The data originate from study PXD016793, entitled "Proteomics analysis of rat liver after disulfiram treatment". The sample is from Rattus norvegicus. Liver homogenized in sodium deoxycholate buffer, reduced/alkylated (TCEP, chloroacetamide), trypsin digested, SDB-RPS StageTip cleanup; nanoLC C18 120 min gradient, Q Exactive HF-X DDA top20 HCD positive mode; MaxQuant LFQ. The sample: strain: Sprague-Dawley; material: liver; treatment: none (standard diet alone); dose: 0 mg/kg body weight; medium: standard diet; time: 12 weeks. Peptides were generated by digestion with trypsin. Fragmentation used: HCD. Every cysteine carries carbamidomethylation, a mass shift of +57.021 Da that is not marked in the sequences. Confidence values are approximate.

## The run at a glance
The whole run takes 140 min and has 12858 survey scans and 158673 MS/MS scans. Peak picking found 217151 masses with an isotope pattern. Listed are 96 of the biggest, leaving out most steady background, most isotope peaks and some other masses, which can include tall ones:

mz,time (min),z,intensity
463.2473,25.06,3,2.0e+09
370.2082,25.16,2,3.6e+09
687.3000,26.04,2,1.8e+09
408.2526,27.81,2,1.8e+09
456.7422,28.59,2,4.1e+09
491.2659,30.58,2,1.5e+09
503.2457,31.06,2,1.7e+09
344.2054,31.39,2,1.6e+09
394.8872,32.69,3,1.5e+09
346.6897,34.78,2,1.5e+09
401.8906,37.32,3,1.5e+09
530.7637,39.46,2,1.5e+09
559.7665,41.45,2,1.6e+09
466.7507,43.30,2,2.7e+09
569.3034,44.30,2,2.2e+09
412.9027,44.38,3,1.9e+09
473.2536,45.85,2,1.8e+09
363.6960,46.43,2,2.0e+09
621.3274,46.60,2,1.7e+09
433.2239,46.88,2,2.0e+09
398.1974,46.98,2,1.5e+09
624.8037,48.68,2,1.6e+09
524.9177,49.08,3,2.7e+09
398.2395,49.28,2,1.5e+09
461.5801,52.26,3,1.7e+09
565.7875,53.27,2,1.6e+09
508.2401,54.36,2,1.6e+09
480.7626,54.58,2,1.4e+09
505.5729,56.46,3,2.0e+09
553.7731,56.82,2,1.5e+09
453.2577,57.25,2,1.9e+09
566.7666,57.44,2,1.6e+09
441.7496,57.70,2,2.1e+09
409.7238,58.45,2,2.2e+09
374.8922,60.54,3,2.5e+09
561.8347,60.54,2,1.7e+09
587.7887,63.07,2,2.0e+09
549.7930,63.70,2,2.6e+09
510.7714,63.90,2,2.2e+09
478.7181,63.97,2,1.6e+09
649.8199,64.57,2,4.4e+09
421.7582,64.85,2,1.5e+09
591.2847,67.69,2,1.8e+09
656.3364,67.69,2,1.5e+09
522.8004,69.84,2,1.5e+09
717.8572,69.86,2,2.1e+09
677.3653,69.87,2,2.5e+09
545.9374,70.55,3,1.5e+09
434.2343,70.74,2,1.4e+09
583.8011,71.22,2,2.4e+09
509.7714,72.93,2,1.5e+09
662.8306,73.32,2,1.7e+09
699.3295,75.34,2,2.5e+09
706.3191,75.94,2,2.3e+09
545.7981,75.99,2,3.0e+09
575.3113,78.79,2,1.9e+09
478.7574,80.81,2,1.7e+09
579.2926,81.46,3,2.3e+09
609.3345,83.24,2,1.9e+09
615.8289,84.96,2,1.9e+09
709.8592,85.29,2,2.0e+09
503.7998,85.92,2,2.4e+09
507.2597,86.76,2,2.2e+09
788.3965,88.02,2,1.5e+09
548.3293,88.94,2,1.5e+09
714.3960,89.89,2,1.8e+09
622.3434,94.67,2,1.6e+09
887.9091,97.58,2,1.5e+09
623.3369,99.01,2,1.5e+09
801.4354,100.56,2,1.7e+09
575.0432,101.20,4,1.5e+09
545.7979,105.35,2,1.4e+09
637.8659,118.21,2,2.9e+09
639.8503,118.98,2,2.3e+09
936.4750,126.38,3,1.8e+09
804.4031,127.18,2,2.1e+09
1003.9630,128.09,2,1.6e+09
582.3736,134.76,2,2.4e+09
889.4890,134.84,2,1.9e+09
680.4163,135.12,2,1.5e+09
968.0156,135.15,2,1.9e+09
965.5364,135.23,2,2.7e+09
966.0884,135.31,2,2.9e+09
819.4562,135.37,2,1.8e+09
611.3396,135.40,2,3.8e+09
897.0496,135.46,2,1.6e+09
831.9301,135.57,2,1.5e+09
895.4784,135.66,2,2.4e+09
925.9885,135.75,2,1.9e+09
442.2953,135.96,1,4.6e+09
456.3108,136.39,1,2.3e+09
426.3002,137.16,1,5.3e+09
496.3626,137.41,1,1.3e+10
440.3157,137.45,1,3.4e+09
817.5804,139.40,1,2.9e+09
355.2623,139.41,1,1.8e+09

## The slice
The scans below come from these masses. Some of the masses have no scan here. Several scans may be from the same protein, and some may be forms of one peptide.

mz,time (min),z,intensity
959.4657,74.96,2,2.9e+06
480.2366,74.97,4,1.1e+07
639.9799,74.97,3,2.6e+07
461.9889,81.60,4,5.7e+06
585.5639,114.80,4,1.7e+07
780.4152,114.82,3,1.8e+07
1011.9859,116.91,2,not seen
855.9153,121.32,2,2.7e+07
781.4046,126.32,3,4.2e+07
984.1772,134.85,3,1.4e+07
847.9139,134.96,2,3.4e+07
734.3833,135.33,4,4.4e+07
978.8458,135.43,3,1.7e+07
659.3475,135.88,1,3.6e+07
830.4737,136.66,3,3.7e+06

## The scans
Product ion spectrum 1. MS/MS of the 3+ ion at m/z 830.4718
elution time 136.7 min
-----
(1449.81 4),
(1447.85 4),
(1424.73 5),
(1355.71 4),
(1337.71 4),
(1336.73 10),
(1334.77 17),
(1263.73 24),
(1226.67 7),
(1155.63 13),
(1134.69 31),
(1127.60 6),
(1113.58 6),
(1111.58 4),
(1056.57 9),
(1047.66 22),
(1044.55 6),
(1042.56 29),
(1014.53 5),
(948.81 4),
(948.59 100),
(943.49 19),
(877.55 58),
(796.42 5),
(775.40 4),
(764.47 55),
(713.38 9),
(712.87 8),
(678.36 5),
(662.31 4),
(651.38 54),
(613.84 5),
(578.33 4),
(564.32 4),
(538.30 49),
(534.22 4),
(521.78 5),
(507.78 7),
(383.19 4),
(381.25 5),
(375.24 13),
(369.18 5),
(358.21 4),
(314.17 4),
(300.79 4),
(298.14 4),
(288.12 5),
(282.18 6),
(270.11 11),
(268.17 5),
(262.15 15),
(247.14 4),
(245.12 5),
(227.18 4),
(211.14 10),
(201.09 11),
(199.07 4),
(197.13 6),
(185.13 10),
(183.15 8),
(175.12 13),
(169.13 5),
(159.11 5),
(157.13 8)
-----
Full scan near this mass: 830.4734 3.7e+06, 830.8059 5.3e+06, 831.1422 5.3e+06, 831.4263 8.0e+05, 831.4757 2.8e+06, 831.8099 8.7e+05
Proposed sequence: VPALKDGDFVLAESVAILLYLSR
Reliability: near certain
Fragment matches: int AL-CO (157.13), a2 (169.13), y1 (175.12), int AL (185.13), b2 (197.13), int AE (201.09), int IL (227.18), y2-NH3 (245.12), int FV (247.14), y2 (262.15), b3 (268.17), int AES-H2O (270.11), int PAL (282.18), int AES (288.12), int LAE (314.17), y3-NH3 (358.21), y3 (375.24), b4 (381.25), b10++ (521.78), y4 (538.30), b11++ (578.33), b12++ (613.84), y5 (651.38), b13++ (678.36), b14-H2O++ (712.87), b14-H2O++ M+1 (713.38), y6 (764.47), b8 (796.42), y7 (877.55), b9 (943.49), y8 (948.59), b10 (1042.56), y9 (1047.66), y10 (1134.69), b11 (1155.63), b12 (1226.67), y11 (1263.73), y12 (1334.77), b13-H2O (1337.71), b13 (1355.71), b14-H2O (1424.73), y13 (1447.85)

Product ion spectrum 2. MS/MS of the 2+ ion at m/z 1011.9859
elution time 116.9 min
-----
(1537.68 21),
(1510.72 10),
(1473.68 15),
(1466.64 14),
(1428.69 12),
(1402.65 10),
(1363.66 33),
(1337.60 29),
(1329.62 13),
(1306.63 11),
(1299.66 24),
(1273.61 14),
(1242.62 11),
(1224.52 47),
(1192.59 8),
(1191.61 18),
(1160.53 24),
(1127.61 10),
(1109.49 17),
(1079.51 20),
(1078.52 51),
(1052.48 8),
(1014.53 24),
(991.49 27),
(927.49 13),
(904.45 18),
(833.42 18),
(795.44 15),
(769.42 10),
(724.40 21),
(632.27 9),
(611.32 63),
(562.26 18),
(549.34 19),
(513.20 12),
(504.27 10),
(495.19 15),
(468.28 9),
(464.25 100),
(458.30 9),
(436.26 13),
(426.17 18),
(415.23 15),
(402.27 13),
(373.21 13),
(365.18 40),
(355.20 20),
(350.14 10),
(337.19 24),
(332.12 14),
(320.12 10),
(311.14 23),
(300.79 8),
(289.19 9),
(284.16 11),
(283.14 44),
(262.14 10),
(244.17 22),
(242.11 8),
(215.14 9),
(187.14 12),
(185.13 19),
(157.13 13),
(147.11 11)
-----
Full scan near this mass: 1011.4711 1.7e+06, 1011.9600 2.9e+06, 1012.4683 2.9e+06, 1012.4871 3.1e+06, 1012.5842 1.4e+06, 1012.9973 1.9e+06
Proposed sequence: LASTLAELDGCLQM[Oxidation]LEDK
Reliability: near certain
Fragment matches: y1 (147.11), a2 (157.13), b2 (185.13), a3 (244.17), y2 (262.14), b4-H2O (355.20), b4 (373.21), b5-H2O (468.28), y4 (504.27), y8 (1052.48), y9 (1109.49), y10-CH4SO (1160.53), y10 (1224.52), y11-CH4SO (1273.61), y11 (1337.60), y12-CH4SO (1402.65), y12 (1466.64), y13 (1537.68)
Further peaks fit a co-eluting peptide: YFDSFGDLSSASAIM[Oxidation]GNPK (2+, m/z 1011.95): b2 (311.14), y4 (415.23), b3 (426.17), b4 (513.20), y5 (562.26), y8 (833.42), y10 (991.49), y11 (1078.52), y13 (1306.63), y14 (1363.66), y15 (1510.72)

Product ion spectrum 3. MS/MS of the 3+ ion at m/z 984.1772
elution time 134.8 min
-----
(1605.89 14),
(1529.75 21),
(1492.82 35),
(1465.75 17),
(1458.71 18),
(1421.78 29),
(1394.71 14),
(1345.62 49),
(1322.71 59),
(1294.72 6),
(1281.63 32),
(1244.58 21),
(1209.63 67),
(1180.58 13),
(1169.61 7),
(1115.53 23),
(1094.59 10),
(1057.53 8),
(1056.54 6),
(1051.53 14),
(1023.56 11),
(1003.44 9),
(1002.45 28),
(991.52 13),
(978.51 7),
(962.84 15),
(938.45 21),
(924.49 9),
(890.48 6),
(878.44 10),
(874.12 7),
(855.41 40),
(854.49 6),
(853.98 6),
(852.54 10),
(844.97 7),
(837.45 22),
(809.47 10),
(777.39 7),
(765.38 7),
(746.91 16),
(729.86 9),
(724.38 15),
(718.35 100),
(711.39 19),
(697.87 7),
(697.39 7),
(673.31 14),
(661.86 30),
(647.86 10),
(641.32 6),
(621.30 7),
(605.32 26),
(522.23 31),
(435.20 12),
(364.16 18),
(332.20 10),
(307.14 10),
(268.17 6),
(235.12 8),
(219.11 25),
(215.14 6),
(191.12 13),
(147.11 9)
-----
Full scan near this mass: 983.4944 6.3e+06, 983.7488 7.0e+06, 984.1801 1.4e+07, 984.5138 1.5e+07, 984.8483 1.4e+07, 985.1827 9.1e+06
Proposed sequence: AFLTGPHISVADLVAITELM[Oxidation]HPVSAGCK
Reliability: near certain
Fragment matches: y1 (147.11), a2 (191.12), int LT (215.14), b2 (219.11), int PH (235.12), y2 (307.14), b3 (332.20), y3 (364.16), y4 (435.20), y5 (522.23), b12++ (605.32), y6 (621.30), y12-CH4SO++ (641.32), b13++ (661.86), y12++ (673.31), b14++ (711.39), y7 (718.35), b7 (724.38), y13++ (729.86), b15++ (746.91), y14++ (765.38), b17-H2O++ (844.97), b17++ (853.98), y8 (855.41), b9 (924.49), y9-CH4SO (938.45), p-CH4SO+++ (962.84), y9 (1002.45), b10 (1023.56), y10-CH4SO (1051.53), y20++ (1057.53), b11 (1094.59), y10 (1115.53), y11-CH4SO (1180.58), b12 (1209.63), y11 (1244.58), y12-CH4SO (1281.63), a13 (1294.72), b13 (1322.71), y12 (1345.62), y13-CH4SO (1394.71), b14 (1421.78), y13 (1458.71), y14-CH4SO (1465.75), b15 (1492.82), y14 (1529.75), b16 (1605.89)

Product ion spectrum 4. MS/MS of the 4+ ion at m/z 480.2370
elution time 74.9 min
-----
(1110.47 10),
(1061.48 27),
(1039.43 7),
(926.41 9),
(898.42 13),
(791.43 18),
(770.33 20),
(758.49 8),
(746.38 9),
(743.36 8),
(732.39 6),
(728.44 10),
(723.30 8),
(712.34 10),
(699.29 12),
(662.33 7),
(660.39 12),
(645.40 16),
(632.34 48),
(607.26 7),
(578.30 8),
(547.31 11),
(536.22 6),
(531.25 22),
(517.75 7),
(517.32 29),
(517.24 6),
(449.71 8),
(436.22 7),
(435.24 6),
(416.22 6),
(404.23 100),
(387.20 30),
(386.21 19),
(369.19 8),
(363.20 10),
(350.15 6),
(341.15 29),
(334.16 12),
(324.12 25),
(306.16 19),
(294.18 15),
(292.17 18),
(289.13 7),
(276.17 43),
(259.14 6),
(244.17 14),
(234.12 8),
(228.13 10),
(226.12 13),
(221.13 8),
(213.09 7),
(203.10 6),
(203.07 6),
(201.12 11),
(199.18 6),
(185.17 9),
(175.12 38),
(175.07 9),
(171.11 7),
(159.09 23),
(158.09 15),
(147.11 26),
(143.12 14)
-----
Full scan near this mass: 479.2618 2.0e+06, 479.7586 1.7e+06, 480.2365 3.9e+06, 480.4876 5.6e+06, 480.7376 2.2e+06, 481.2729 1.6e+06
Proposed sequence: YKAPDHWYPQDLQTR
Reliability: near certain
Fragment matches: y1-NH3 (158.09), immonium W (159.09), y1 (175.12), int PD (213.09), int PQ (226.12), y2-NH3 (259.14), y2 (276.17), b2 (292.17), int PQD (341.15), int PDH (350.15), b3 (363.20), y3-H2O (386.21), y3-NH3 (387.20), y3 (404.23), b7++ (449.71), b8++ (531.25), int PDHW (536.22), y5 (632.34), int PDHWY (699.29), b6 (712.34), b7 (898.42), b8 (1061.48)

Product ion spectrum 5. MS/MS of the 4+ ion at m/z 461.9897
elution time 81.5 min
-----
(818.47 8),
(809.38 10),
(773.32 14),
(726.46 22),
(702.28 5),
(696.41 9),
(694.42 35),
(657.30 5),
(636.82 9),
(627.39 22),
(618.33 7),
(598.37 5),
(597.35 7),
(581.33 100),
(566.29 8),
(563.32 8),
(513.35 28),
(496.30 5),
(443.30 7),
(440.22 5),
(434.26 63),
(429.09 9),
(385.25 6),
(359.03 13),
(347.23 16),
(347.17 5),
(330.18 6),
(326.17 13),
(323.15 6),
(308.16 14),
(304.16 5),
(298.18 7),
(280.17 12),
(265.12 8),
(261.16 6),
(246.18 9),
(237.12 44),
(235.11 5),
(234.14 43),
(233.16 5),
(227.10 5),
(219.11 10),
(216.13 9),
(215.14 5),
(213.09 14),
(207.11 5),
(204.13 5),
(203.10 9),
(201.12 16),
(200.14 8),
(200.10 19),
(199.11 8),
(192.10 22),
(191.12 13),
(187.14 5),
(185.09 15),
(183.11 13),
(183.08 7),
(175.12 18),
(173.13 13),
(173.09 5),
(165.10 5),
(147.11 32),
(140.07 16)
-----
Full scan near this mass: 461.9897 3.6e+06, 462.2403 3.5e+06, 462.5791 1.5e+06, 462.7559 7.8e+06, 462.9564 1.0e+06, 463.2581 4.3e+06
Proposed sequence: GQHYTDAFAQVNPLRK
Reliability: very likely
Fragment matches: y1 (147.11), y3-NH3++ (200.14), b3 (323.15), y4 (513.35), y5 (627.39), b6 (702.28), y6 (726.46), b7 (773.32)

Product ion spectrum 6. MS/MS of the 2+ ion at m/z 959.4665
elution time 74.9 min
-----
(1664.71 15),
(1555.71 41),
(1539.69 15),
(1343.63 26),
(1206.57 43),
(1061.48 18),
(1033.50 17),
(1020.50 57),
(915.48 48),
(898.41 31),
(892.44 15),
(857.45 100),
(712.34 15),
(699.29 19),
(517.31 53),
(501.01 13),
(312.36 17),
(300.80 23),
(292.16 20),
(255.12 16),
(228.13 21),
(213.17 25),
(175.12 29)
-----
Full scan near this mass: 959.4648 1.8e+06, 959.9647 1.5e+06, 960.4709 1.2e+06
Same neutral mass as scan 4, at another charge and at about the same time. The peaks in common include scan 4's b2, b6, b7, b8 and y1.
Proposed sequence: YKAPDHWYPQDLQTR
Reliability: near certain
Fragment matches: y1 (175.12), b2 (292.16), y4 (517.31), int PDHWY (699.29), b6 (712.34), y7 (857.45), b7 (898.41), y8 (1020.50), b8 (1061.48), y9 (1206.57), y10 (1343.63), y12 (1555.71)

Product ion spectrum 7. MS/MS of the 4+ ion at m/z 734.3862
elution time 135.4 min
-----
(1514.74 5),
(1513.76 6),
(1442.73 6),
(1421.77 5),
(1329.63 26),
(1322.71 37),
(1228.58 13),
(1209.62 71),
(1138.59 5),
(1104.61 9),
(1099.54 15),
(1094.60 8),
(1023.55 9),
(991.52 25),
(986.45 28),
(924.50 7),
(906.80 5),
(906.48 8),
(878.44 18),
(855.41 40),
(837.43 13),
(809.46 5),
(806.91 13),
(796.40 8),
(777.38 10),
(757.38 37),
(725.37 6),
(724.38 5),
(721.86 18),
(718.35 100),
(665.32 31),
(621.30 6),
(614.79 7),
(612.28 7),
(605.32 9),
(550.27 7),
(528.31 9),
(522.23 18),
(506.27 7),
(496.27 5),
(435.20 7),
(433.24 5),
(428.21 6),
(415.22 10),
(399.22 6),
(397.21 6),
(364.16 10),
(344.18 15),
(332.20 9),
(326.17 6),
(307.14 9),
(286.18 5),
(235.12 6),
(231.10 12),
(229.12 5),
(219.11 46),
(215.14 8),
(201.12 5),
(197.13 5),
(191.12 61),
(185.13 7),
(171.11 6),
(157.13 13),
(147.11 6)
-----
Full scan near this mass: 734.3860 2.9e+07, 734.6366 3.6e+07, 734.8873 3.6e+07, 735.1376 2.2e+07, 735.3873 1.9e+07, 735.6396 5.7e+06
Against scan 3, the neutral mass is about 15.99 Da lighter. Shared peaks include scan 3's y1, y2, y3, y4, y5, y6, y7 and y8. Shifted by that mass, divided by the ion's charge: that scan's y9 to 986.45, y10 to 1099.54, y11 to 1228.58, y12 to 1329.63, y12++ to 665.32.
Proposed sequence: AFLTGPHISVADLVAITELMHPVSAGCK
Reliability: near certain
Fragment matches: y1 (147.11), int AI-CO (157.13), int VA (171.11), int AI (185.13), a2 (191.12), int PV (197.13), int IS (201.12), int LT (215.14), b2 (219.11), int DL (229.12), int TE (231.10), int PH (235.12), int AIT (286.18), y2 (307.14), int ITE-H2O (326.17), b3 (332.20), int ITE (344.18), y3 (364.16), int VADL (399.22), int AITE (415.22), y8++ (428.21), b4 (433.24), y4 (435.20), y5 (522.23), y10++ (550.27), b12++ (605.32), y11++ (614.79), y6 (621.30), y12++ (665.32), y7 (718.35), y13++ (721.86), b7 (724.38), y14++ (757.38), y15++ (806.91), y8 (855.41), b9-H2O (906.48), b9 (924.50), y9 (986.45), b10 (1023.55), b11 (1094.60), y10 (1099.54), b12 (1209.62), y11 (1228.58), b13 (1322.71), y12 (1329.63), b14 (1421.77), y14 (1513.76)

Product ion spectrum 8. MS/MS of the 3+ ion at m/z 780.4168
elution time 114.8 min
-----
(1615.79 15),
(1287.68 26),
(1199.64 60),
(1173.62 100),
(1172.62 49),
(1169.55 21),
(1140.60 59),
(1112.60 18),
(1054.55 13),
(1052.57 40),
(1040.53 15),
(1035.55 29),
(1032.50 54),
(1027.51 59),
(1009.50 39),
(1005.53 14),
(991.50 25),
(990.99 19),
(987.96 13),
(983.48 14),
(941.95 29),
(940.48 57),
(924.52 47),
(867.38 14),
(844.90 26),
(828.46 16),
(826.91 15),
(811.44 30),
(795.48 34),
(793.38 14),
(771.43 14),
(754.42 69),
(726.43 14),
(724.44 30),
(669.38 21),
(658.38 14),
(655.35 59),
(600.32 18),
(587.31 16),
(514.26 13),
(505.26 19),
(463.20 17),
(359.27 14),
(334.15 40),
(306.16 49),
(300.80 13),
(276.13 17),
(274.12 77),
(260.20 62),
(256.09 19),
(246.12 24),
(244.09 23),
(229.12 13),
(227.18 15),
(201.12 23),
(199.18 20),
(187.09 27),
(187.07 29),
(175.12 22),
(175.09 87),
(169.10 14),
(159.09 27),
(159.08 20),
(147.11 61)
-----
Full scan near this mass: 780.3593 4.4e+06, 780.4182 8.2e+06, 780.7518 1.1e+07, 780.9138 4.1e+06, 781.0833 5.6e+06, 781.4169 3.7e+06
Proposed sequence: QRVEAAVGESLFQEAHEVVLK
Reliability: near certain
Fragment matches: y1 (147.11), int GE-CO (159.08), int GE (187.07), int SL (201.12), int VE (229.12), y2 (260.20), int FQ (276.13), y3 (359.27), b10-H2O++ (505.26), b10++ (514.26), y10++ (600.32), b6 (655.35), y6 (724.44), a7 (726.43), b7 (754.42), y7 (795.48), b8 (811.44), y8 (924.52), b9 (940.48), b18++ (990.99), b18++ M+1 (991.50), b10-H2O (1009.50), b10 (1027.51), y9-NH3 (1035.55), b19++ (1040.53), y9 (1052.57), b11 (1140.60), y10 (1199.64), b12 (1287.68), b15 (1615.79)

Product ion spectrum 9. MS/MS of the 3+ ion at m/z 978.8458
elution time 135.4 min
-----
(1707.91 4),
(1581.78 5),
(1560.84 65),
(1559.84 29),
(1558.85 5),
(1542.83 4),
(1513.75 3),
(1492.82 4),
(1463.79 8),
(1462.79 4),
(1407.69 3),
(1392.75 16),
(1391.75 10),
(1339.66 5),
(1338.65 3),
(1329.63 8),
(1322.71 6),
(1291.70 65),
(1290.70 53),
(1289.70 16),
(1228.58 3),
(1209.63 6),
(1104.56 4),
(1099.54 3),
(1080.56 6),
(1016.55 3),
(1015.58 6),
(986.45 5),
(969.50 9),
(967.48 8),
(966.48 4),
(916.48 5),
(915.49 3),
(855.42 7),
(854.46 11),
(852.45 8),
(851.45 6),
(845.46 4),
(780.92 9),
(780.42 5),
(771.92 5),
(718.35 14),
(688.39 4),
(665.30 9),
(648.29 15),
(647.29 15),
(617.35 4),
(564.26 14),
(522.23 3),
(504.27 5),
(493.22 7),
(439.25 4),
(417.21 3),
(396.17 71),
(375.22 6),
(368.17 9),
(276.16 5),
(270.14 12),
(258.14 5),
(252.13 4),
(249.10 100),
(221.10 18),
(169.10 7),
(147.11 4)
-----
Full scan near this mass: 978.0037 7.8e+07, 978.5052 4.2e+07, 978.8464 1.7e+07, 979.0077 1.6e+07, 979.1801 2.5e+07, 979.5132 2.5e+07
The same neutral mass as scan 7, at another charge and at about the same time. Shared peaks include that scan's y5, y7, y8, y9, y10, y11, y12 and y14.
Proposed sequence: AFLTGPHISVADLVAITELMHPVSAGCK
Reliability: very likely
Fragment matches: y1 (147.11), y5 (522.23), y7 (718.35), y8 (855.42), y9 (986.45), y10 (1099.54), b12 (1209.63), y11 (1228.58), b13 (1322.71), y12 (1329.63), b15 (1492.82), y14 (1513.75)

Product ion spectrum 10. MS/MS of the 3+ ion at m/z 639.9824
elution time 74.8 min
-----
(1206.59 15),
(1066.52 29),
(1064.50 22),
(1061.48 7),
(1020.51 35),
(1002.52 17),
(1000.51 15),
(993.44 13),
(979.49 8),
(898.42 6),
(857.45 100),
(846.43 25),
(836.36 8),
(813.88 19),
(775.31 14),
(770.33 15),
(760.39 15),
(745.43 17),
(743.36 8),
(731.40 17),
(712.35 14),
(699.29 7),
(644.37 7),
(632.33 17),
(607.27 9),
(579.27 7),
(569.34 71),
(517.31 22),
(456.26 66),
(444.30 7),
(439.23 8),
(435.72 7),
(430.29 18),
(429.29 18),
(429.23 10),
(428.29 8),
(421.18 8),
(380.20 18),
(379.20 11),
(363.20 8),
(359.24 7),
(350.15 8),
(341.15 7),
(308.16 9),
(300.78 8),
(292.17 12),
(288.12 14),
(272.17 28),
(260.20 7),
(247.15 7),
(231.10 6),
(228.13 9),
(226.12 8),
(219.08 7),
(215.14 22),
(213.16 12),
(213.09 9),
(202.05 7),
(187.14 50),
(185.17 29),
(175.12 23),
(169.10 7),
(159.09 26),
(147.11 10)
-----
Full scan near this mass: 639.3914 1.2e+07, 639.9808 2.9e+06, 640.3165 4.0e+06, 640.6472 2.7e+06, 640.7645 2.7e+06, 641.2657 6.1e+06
Same neutral mass as scan 4, at another charge and at about the same time. The peaks in common include that scan's b2, b3, b6, b7, b8, y1 and y5.
Proposed sequence: YKAPDHWYPQDLQTR
Reliability: near certain
Fragment matches: immonium W (159.09), y1 (175.12), b2 (292.17), y5-NH3++ (308.16), int PQD (341.15), int PDH (350.15), b3 (363.20), int APDH (421.18), y7++ (429.23), y4 (517.31), y5 (632.33), int PDHWY (699.29), b6 (712.35), y6-NH3 (743.36), y6 (760.39), y13++ (813.88), y7 (857.45), b7 (898.42), y8 (1020.51), b8 (1061.48), y9 (1206.59)

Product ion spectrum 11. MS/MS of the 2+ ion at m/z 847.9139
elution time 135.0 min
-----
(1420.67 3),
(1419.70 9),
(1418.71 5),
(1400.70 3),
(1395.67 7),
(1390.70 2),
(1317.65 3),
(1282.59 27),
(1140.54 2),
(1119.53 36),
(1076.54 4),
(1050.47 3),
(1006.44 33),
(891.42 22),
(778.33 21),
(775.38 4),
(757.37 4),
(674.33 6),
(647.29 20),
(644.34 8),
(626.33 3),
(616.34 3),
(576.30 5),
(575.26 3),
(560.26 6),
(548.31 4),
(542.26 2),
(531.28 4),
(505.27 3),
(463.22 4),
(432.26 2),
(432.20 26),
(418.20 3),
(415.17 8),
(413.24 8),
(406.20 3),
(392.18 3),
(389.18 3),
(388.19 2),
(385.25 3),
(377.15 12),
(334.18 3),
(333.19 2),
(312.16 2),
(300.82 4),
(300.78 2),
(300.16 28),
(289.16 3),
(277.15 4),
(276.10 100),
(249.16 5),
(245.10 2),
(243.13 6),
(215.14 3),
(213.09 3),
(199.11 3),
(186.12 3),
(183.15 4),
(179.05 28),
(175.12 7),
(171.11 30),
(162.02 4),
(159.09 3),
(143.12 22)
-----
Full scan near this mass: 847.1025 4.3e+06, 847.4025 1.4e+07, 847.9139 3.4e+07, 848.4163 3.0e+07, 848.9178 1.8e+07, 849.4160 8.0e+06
Proposed sequence: GLELYLDLMSQPCR
Reliability: near certain
Fragment matches: a2 (143.12), b2 (171.11), y1 (175.12), int LE-CO (215.14), int LE (243.13), int LY-CO (249.16), int LY (277.15), b3 (300.16), a4 (385.25), int YLD (392.18), b4 (413.24), y3-NH3 (415.17), y3 (432.20), int LYLD (505.27), a5 (548.31), y4 (560.26), b5 (576.30), y5 (647.29), y6 (778.33), y7 (891.42), y8 (1006.44), y9 (1119.53), y10 (1282.59), y11 (1395.67)

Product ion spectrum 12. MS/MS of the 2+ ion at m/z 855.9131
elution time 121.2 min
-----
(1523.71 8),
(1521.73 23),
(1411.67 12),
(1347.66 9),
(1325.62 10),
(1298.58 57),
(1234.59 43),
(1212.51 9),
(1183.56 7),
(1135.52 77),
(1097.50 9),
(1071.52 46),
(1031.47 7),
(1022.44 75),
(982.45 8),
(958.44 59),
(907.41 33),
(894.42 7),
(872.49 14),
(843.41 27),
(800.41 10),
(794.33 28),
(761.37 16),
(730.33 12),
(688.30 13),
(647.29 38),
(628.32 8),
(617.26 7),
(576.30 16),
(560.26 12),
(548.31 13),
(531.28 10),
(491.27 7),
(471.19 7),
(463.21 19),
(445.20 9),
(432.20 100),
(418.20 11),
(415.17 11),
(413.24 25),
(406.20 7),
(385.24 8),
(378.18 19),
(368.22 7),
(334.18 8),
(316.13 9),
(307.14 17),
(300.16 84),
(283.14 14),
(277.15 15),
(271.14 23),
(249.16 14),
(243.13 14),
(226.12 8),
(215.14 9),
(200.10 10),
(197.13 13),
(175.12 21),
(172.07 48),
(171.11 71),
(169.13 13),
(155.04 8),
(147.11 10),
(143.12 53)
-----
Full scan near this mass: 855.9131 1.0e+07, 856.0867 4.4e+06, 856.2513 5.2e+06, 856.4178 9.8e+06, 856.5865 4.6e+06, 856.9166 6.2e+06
Relative to scan 11, this peptide measures about 16.00 Da heavier. Shared peaks include scan 11's b2, b3, b4, b5, y1, y3, y4 and y5. Moved by the same mass: scan 11's y6 to 794.33, y7 to 907.41, y8 to 1022.44, y9 to 1135.52, y10 to 1298.58.
Proposed sequence: GLELYLDLM[Oxidation]SQPCR
Reliability: near certain
Fragment matches: a2 (143.12), b2 (171.11), y1 (175.12), int LE-CO (215.14), int QP (226.12), int LE (243.13), int LY-CO (249.16), int LY (277.15), b3 (300.16), a4 (385.24), int ELY (406.20), b4 (413.24), y3-NH3 (415.17), y3 (432.20), y7-H2O++ (445.20), a5 (548.31), y4 (560.26), b5 (576.30), y5 (647.29), y6-CH4SO (730.33), y6 (794.33), y7-CH4SO (843.41), y7 (907.41), y8-CH4SO (958.44), y8 (1022.44), y9-CH4SO (1071.52), y9 (1135.52), y10-CH4SO (1234.59), y10 (1298.58), y11 (1411.67)

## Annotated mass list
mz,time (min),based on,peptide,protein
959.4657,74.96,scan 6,YKAPDHWYPQDLQTR,Gstt3
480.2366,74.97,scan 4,YKAPDHWYPQDLQTR,Gstt3
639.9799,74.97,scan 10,YKAPDHWYPQDLQTR,Gstt3
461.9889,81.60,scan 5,GQHYTDAFAQVNPLRK,Gstt3
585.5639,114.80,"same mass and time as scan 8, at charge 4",QRVEAAVGESLFQEAHEVVLK,Gstt3
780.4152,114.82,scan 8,QRVEAAVGESLFQEAHEVVLK,Gstt3
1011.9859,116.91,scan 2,LASTLAELDGCLQM[Oxidation]LEDK,Gstt3
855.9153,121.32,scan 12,GLELYLDLM[Oxidation]SQPCR,Gstt3
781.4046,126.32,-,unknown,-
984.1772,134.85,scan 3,AFLTGPHISVADLVAITELM[Oxidation]HPVSAGCK,Gstt3
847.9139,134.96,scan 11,GLELYLDLMSQPCR,Gstt3
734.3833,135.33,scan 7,AFLTGPHISVADLVAITELMHPVSAGCK,Gstt3
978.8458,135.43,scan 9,AFLTGPHISVADLVAITELMHPVSAGCK,Gstt3
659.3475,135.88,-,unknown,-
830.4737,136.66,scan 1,VPALKDGDFVLAESVAILLYLSR,Gstt3

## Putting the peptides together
- Scans 1, 2, 3, 4, 5, 6, 7, 8, 9, 10, 11 and 12: 7 peptides of glutathione transferase (Gstt3, A0A8I6GKZ0). These scans cover residues 59-72, 95-133, 135-149, 190-207, 213-240 and 253-273 of its 298 residues.